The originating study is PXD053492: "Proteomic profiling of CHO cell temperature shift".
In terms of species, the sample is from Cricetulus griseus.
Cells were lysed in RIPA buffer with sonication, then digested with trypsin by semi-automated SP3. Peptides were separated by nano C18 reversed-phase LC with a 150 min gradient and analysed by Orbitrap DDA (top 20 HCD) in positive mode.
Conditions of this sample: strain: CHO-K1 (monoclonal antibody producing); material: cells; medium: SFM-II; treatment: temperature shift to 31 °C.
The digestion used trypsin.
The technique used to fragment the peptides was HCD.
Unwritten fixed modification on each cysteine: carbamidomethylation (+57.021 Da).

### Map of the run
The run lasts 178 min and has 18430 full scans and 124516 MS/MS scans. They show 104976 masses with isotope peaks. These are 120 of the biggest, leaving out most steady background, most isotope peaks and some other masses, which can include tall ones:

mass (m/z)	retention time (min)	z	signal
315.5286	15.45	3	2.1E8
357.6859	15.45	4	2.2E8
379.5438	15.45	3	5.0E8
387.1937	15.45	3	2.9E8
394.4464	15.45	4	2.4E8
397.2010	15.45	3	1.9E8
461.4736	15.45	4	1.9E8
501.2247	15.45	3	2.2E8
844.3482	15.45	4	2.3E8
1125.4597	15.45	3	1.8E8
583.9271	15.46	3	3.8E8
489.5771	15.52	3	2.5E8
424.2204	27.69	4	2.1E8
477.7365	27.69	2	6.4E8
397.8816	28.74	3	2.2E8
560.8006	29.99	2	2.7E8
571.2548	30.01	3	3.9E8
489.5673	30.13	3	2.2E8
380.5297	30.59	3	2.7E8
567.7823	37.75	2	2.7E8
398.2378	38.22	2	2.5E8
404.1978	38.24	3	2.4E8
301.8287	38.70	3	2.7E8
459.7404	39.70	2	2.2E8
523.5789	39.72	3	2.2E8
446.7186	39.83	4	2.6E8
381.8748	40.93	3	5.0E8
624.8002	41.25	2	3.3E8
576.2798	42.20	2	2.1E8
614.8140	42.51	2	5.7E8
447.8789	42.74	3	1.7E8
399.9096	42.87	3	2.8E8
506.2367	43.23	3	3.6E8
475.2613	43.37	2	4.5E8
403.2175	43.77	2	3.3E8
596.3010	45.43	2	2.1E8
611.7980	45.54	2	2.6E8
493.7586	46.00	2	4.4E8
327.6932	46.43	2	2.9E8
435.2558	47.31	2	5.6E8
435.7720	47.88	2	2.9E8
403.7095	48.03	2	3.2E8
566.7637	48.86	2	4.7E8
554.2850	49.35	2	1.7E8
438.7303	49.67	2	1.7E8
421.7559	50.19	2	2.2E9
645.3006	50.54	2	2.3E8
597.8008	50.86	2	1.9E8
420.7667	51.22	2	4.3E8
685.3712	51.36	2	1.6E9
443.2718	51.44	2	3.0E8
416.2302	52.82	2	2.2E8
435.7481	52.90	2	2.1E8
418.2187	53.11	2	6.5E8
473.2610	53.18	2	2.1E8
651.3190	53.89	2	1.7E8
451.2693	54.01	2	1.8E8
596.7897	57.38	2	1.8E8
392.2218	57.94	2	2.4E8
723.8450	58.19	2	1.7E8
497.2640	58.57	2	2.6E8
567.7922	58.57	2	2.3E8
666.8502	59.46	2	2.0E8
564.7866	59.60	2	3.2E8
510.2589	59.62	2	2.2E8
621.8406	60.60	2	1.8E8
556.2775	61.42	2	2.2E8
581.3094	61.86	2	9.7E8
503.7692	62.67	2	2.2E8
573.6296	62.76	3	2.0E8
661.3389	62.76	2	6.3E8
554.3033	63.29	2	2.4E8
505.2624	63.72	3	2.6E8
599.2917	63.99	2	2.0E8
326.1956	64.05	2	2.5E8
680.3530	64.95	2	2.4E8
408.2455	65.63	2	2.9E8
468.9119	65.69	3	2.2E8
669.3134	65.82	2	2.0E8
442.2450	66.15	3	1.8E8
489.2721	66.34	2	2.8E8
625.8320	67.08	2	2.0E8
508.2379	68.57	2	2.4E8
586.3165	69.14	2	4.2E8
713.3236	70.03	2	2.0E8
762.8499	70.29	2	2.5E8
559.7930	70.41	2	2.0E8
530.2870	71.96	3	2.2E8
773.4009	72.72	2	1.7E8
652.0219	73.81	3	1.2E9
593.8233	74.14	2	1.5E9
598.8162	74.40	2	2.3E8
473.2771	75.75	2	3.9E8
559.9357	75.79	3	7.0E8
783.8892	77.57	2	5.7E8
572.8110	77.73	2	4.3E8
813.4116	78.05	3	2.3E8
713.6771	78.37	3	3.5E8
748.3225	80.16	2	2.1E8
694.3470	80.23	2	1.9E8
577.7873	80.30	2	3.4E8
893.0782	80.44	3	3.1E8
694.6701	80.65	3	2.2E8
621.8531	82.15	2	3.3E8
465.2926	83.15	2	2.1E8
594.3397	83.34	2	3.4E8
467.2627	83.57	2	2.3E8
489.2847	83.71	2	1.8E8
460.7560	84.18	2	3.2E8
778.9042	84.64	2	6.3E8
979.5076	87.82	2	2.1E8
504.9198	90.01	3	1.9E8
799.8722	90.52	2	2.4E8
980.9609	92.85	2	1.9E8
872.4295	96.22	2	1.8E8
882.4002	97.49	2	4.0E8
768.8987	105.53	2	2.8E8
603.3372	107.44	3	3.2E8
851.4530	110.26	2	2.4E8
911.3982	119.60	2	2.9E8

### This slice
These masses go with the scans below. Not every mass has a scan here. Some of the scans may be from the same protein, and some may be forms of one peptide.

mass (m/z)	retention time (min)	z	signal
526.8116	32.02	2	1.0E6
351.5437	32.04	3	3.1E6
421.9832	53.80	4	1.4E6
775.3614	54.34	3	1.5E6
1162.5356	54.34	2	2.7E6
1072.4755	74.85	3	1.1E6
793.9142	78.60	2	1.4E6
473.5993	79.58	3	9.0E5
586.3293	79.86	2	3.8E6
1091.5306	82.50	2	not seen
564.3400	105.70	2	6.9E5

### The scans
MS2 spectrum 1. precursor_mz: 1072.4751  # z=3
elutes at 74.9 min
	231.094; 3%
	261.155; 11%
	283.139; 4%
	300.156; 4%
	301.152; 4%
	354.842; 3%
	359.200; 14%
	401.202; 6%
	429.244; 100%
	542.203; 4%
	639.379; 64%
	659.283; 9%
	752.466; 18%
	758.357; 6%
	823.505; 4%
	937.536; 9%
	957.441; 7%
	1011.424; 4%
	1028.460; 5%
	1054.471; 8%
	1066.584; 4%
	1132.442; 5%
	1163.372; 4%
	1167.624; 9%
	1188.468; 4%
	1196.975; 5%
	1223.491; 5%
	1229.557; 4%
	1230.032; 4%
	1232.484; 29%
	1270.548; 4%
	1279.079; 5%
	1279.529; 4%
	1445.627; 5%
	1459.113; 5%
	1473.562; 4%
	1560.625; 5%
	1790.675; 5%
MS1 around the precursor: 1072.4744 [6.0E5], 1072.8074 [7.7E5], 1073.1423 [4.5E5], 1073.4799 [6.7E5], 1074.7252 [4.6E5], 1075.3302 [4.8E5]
Candidates:
* AEVTEEVEDGKEEDDDEETENALPIPANK | 0.99
Source protein: non-specific serine/threonine protein kinase (Slk, A0A8C2M6Q7)
Fragment matches:
261.16,y2
283.14,PAN internal
300.16,b3
301.15,DGK internal
401.20,b4
429.24,y4
639.38,y6
659.28,b6
752.47,y7
758.36,b7
823.51,y8
937.54,y9
1066.58,y10
1167.62,y11
1188.47,b21-NH3(2+)
1196.98,b21(2+)
1223.49,b22-H2O(2+)
1229.56,y22(2+)
1232.48,b22(2+)
1270.55,y23-NH3(2+)
1279.08,y23(2+)
1445.63,b13
1560.63,b14
1790.68,b16

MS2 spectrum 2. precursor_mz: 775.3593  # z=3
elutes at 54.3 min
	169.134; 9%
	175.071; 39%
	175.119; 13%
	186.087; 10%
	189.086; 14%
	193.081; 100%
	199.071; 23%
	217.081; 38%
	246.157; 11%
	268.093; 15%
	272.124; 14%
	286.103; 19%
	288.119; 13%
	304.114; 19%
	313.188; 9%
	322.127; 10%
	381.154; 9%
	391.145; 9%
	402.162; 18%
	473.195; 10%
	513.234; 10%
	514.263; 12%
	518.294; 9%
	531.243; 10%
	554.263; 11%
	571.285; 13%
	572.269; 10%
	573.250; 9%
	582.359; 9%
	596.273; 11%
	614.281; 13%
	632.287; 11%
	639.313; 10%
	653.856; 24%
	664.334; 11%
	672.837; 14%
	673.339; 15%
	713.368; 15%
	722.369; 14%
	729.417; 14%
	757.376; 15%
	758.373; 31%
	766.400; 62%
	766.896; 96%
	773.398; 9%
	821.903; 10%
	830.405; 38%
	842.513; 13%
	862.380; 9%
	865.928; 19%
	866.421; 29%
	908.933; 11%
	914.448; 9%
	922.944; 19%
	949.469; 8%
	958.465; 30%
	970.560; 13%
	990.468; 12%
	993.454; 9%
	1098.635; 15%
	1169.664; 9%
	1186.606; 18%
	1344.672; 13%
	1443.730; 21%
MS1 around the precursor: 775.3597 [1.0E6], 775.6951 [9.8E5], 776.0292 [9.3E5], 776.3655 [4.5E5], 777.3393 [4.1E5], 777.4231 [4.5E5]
Candidates:
* VGDSTATTEKPVSAVTDANASESS | 0.99
Source protein: Golgi reassembly stacking protein 2 (Gorasp2, A0A8C2M449)
Fragment matches:
175.07,y2-H2O
186.09,AN internal
189.09,ST internal
193.08,y2
199.07,TD-H2O internal
217.08,TD internal
272.12,b3
288.12,TDA internal
304.11,y3-H2O
322.13,y3
391.15,y4-H2O
402.16,TDAN internal
513.23,b6-H2O
531.24,b6
614.28,b7-H2O
632.29,b7
672.84,b14(2+)
673.34,b14(2+) iso1
713.37,b15-H2O(2+)
722.37,b15(2+)
821.90,b17-NH3(2+)
830.41,b17(2+)
862.38,b9
865.93,b18(2+)
866.42,b18(2+) iso1
922.94,b19(2+)
949.47,b20-H2O(2+)
958.47,b20(2+)
990.47,b10
993.45,b21-NH3(2+)
1186.61,b12
1344.67,b14
1443.73,b15

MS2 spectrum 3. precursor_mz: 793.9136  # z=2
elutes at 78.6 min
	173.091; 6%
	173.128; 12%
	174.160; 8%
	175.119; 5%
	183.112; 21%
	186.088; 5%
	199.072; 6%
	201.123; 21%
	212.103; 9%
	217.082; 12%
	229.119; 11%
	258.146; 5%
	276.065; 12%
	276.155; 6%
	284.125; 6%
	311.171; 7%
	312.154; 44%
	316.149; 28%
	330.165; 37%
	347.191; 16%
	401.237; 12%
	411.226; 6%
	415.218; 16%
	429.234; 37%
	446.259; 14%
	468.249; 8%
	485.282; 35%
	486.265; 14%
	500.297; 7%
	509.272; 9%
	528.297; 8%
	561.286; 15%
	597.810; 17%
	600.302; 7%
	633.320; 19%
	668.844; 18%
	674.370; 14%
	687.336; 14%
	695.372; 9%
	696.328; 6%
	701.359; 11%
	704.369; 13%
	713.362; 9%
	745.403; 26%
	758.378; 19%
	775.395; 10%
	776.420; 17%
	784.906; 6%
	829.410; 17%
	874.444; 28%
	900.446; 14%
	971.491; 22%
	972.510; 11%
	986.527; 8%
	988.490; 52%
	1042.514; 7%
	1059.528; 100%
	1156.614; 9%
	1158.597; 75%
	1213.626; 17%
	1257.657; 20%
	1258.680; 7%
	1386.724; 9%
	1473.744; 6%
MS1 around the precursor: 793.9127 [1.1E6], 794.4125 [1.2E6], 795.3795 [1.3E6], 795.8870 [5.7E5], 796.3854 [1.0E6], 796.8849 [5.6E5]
Candidates:
* ISEVVANEALDVAEK | 0.99
Source protein: non-specific serine/threonine protein kinase (Slk, A0A8C2M6Q7)
Fragment matches:
173.13,a2
183.11,b2-H2O
186.09,AN internal
199.07,SE-H2O internal
201.12,b2
217.08,SE internal
229.12,EV internal
258.15,y2-H2O
276.16,y2
312.15,b3-H2O
316.15,SEV internal
330.17,b3
347.19,y3
401.24,a4
411.23,b4-H2O
415.22,SEVV internal
429.23,b4
446.26,y4
528.30,b5
561.29,y5
674.37,y6
695.37,b7-H2O
745.40,y7
784.91,precursor-H2O(2+)
874.44,y8
988.49,y9
1042.51,y10-NH3
1059.53,y10
1158.60,y11
1257.66,y12
1386.72,y13
1473.74,y14
Further peaks fit a co-eluting peptide: TALPDRPETAAAAAAAAAASDPAAAR (3+, m/z 793.40): b2 173.09, y1 175.12, y5 485.28, y7 687.34, y8 758.38, y9 829.41, y10 900.45, y11 971.49

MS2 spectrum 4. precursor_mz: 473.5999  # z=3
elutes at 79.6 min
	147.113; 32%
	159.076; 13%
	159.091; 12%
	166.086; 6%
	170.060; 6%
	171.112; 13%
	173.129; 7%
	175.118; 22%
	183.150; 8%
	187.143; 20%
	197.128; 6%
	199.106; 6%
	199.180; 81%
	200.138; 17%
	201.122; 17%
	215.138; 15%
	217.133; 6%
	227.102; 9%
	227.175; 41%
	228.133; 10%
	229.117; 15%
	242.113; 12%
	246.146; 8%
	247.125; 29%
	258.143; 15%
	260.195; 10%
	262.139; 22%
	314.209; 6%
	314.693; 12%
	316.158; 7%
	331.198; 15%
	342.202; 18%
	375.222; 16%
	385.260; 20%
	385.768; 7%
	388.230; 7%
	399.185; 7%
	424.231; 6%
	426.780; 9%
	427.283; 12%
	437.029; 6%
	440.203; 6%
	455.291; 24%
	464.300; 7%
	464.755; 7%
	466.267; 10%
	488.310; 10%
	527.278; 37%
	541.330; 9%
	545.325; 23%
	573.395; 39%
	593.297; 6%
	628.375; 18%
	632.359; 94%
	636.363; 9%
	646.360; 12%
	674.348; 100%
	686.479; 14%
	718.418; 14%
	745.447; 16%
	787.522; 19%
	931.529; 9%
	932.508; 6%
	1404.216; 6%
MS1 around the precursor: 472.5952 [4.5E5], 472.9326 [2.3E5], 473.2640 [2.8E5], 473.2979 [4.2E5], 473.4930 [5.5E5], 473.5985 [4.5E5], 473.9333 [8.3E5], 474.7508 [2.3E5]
Candidates:
* KPTEAFISGLLDK | 0.99
Source protein: Protein phosphatase 1 regulatory subunit 14 (Ppp1r14b, A0A9J7JLI8)
Fragment matches:
147.11,y1
258.14,ISG internal
262.14,y2
342.20,LLD internal
375.22,y3
399.19,PTEA internal
488.31,y4
527.28,b5
545.33,y5
632.36,y6
674.35,b6
745.45,y7

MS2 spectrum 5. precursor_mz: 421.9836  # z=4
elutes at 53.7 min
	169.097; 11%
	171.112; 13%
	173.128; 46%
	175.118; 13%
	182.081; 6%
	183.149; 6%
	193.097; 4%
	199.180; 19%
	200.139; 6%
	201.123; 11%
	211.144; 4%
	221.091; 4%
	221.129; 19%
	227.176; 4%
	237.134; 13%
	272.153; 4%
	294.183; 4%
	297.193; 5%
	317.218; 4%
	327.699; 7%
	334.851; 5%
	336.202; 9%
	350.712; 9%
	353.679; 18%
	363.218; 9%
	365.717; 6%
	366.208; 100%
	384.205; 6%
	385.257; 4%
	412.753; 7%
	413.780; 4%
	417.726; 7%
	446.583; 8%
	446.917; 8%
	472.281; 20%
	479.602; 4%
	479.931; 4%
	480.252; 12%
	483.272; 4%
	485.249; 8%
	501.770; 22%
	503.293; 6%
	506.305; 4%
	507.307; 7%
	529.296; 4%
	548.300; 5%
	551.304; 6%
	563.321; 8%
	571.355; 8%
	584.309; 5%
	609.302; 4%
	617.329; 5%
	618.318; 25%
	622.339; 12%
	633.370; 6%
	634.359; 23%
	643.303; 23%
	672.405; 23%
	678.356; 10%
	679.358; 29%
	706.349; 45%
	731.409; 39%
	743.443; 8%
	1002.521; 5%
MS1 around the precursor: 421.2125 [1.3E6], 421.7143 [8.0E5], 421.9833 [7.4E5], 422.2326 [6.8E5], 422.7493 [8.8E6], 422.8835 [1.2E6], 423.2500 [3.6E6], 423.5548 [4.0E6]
Candidates:
* TFVHVVPAKPEGTFR | 0.99
Source protein: Large ribosomal subunit protein bL27m (Mrpl27, G3HBF1)
Fragment matches:
175.12,y1
221.13,a2
297.19,PAK internal
334.85,y9(3+)
336.20,VHV internal
353.68,y6(2+)
384.21,FVH internal
417.73,y7(2+)
446.58,y12(3+)
446.92,y12(3+) iso1
479.60,y13(3+)
480.25,y4
483.27,FVHV internal
485.25,b4
501.77,y9(2+)
551.30,y10(2+)
584.31,b5
609.30,y5
706.35,y6
1002.52,y9

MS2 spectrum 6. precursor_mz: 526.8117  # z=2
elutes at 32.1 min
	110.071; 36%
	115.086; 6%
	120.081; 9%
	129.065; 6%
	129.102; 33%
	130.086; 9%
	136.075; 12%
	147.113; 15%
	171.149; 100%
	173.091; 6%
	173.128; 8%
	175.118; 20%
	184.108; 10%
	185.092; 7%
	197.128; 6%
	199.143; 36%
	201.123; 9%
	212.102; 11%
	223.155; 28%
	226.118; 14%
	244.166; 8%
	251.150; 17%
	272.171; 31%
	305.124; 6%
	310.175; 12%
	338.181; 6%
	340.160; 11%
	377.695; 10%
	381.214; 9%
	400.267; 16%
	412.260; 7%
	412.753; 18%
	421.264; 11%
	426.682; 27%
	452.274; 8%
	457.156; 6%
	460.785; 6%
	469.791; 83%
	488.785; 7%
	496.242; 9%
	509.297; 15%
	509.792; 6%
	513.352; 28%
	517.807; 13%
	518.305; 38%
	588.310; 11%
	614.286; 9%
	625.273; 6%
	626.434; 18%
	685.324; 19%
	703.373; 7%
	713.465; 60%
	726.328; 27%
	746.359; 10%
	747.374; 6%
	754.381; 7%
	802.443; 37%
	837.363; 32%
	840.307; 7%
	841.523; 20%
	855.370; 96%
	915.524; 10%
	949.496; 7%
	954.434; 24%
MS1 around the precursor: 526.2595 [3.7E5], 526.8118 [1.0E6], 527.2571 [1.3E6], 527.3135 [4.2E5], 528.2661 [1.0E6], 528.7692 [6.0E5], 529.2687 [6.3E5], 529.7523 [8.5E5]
Candidates:
* NPQSILKPR | 0.99
Source protein: Ubiquinol-cytochrome-c reductase complex assembly factor 1 isoform X3 (LOC100754679, A0A9J7G822)
Fragment matches:
175.12,y1
184.11,a2
212.10,b2
272.17,y2
340.16,b3
400.27,y3
412.26,y7-H2O(2+)
412.75,y7-NH3(2+)
421.26,y7(2+)
460.79,y8-H2O(2+)
469.79,y8(2+)
513.35,y4
517.81,precursor-H2O(2+)
518.31,precursor-NH3(2+)
626.43,y5
713.47,y6
841.52,y7
Further peaks fit a co-eluting peptide: VVETEDAYK (2+, m/z 527.26): y1 147.11, b2 199.14, y2 310.18, y3 381.21, y4 496.24, y6 726.33, y7 855.37, y8 954.43

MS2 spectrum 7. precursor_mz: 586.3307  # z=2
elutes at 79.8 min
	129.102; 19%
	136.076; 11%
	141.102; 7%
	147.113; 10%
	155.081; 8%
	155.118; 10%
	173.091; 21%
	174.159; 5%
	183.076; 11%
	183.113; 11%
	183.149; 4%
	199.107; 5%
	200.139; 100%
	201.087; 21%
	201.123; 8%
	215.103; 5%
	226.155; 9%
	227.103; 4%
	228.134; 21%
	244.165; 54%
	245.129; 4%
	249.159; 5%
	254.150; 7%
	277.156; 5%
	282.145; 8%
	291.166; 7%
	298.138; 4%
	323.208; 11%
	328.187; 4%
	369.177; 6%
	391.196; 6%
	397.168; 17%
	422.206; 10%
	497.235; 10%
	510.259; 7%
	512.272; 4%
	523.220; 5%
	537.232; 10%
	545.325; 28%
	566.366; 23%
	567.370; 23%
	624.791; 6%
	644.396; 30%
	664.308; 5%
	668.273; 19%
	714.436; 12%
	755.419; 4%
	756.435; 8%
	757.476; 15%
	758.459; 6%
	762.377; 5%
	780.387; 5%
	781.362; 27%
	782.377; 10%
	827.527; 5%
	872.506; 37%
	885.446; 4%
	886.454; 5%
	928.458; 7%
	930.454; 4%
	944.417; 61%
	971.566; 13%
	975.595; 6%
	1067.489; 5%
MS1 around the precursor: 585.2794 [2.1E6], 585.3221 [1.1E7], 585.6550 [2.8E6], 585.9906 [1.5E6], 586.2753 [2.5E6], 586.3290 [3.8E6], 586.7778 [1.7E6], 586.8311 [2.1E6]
Candidates:
* EAVDLVTSLPK | 0.99
Source protein: Large ribosomal subunit protein bL27m (Mrpl27, G3HBF1)
Fragment matches:
129.10,y1-H2O
147.11,y1
173.09,a2
183.08,b2-H2O
201.09,b2
226.16,y2-H2O
244.17,y2
282.15,b3-H2O
328.19,VDL internal
397.17,b4-H2O
510.26,b5-H2O
545.33,y5
644.40,y6
757.48,y7
872.51,y8
971.57,y9
Further peaks fit a co-eluting peptide: NIYLMDMSGK (2+, m/z 586.28): b2 228.13, y3 291.17, b3 391.20, y4 422.21, y5 537.23, y6 668.27, y8 944.42

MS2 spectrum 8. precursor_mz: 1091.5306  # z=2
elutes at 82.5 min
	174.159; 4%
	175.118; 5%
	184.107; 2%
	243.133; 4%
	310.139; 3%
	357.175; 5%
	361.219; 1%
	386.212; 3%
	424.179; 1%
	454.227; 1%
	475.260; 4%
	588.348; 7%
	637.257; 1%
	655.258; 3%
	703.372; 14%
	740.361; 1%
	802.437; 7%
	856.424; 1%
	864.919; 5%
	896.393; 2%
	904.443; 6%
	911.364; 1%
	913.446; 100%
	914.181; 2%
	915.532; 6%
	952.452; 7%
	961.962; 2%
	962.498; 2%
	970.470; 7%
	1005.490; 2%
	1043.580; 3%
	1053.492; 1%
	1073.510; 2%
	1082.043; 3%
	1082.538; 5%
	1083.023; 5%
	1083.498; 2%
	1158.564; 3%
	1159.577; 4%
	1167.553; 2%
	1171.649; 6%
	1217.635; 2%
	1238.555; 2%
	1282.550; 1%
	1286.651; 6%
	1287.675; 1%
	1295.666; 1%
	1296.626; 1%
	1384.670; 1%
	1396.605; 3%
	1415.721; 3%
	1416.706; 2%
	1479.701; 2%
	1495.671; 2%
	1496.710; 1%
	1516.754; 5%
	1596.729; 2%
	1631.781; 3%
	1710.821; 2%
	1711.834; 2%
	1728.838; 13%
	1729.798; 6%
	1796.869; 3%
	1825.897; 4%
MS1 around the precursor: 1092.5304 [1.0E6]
Candidates:
* LENPPDTEDQQLVDINSVR | 0.99
Source protein: non-specific serine/threonine protein kinase (Slk, A0A8C2M6Q7)
Fragment matches:
175.12,y1
243.13,b2
310.14,PPD internal
357.18,b3
361.22,y3
424.18,NPPD internal
454.23,b4
475.26,y4
588.35,y5
655.26,PPDTED internal
703.37,y6
802.44,y7
864.92,y15(2+)
896.39,b8
904.44,y16-H2O(2+)
913.45,y16(2+)
915.53,y8
961.96,y17-NH3(2+)
970.47,y17(2+)
1043.58,y9
1082.54,precursor-H2O(2+)
1083.02,precursor-NH3(2+)
1171.65,y10
1286.65,y11
1415.72,y12
1479.70,b13
1516.75,y13
1631.78,y14
1710.82,y15-H2O
1711.83,y15-H2O iso1
1728.84,y15
1825.90,y16

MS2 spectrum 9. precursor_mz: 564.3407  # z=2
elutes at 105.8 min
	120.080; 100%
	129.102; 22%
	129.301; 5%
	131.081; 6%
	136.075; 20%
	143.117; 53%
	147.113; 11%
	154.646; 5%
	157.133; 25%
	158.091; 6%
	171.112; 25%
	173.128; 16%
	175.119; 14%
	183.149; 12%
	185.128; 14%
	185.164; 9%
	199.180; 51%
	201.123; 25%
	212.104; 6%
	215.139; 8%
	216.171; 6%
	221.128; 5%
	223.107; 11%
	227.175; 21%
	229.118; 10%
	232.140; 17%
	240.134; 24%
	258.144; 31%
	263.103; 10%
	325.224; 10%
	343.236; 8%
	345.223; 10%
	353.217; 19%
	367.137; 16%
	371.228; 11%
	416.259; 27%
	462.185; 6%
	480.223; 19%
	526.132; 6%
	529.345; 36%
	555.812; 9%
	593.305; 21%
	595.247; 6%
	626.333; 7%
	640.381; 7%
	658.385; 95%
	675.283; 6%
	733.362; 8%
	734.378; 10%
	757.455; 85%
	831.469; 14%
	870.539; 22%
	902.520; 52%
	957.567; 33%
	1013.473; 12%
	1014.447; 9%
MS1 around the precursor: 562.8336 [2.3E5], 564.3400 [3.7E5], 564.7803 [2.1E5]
Candidates:
* GLSLVELAIGR | 0.99
Source protein: Dual specificity mitogen-activated protein kinase kinase 2 (Map2k2, A0A8C2M187)
Fragment matches:
143.12,a2
157.13,LA-CO internal
158.09,y1-NH3
171.11,b2
173.13,LS-CO internal
175.12,y1
185.13,LA internal
201.12,LS internal
229.12,VE internal
232.14,y2
240.13,b3-H2O
258.14,b3
343.24,a4
345.22,y3
353.22,b4-H2O
371.23,b4
416.26,y4
529.35,y5
640.38,y6-H2O
658.39,y6
757.46,y7
870.54,y8
957.57,y9

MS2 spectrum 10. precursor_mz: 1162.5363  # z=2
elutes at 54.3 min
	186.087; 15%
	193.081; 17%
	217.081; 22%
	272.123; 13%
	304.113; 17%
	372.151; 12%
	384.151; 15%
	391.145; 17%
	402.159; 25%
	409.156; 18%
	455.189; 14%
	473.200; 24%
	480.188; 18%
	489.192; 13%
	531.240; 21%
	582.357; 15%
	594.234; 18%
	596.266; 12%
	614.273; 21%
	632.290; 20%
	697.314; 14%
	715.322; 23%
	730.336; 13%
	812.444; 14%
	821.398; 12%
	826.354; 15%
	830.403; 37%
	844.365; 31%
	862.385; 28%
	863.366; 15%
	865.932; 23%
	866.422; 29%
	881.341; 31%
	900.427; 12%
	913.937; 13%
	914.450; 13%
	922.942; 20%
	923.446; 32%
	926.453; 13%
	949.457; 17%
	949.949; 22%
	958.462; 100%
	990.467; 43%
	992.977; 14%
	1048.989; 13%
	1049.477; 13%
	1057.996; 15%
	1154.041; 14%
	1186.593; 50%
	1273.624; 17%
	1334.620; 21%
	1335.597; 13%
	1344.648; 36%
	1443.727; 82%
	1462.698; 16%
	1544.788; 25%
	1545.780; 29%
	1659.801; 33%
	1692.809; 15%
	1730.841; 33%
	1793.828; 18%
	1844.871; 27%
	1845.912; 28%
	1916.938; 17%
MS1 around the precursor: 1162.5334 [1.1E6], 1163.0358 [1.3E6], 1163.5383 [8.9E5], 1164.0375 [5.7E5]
The same neutral mass as scan 2, at another charge and at about the same time. Shared peaks include that scan's b12, b14, b15, b17(2+), b18(2+), b19(2+), b20(2+) and y2.
Candidates:
* VGDSTATTEKPVSAVTDANASESS | 0.99
Source protein: Golgi reassembly stacking protein 2 (Gorasp2, A0A8C2M449)
Fragment matches:
186.09,AN internal
193.08,y2
217.08,TD internal
272.12,b3
304.11,y3-H2O
372.15,DANA internal
391.15,y4-H2O
402.16,TDAN internal
409.16,y4
480.19,y5
531.24,b6
594.23,y6
614.27,b7-H2O
632.29,b7
715.32,b8-H2O
821.40,b17-H2O(2+)
830.40,b17(2+)
844.37,b9-H2O
862.39,b9
865.93,b18(2+)
881.34,y9
913.94,b19-H2O(2+)
922.94,b19(2+)
923.45,b19(2+) iso1
949.46,b20-H2O(2+)
949.95,b20-NH3(2+)
958.46,b20(2+)
990.47,b10
992.98,b21-H2O(2+)
1058.00,b22-NH3(2+)
1154.04,precursor-NH3(2+)
1186.59,b12
1273.62,b13
1334.62,y14
1344.65,b14
1443.73,b15
1462.70,y15
1544.79,b16
1545.78,b16 iso1
1659.80,b17
1692.81,y17
1730.84,b18
1793.83,y18
1844.87,b19

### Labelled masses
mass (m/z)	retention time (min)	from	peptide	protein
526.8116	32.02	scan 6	NPQSILKPR	Ubiquinol-cytochrome-c reductase complex assembly factor 1 isoform X3 (A0A9J7G822)
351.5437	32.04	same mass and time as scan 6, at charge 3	NPQSILKPR	Ubiquinol-cytochrome-c reductase complex assembly factor 1 isoform X3 (A0A9J7G822)
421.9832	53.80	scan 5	TFVHVVPAKPEGTFR	Mrpl27
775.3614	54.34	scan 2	VGDSTATTEKPVSAVTDANASESS	Gorasp2
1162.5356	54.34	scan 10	VGDSTATTEKPVSAVTDANASESS	Gorasp2
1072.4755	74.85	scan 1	AEVTEEVEDGKEEDDDEETENALPIPANK	Slk
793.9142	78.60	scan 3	ISEVVANEALDVAEK	Slk
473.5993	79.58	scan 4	KPTEAFISGLLDK	Ppp1r14b
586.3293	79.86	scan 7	EAVDLVTSLPK	Mrpl27
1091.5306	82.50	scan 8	LENPPDTEDQQLVDINSVR	Slk
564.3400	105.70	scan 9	GLSLVELAIGR	Map2k2

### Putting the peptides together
- Scans 1, 3 and 8: 3 peptides of non-specific serine/threonine protein kinase (Slk, A0A8C2M6Q7). These scans cover residues 309-337, 430-448 and 544-558 of its 1238 residues.
- Scans 5 and 7: 2 peptides of Large ribosomal subunit protein bL27m (Mrpl27, G3HBF1). These scans cover residues 110-120 and 127-141 of its 146 residues.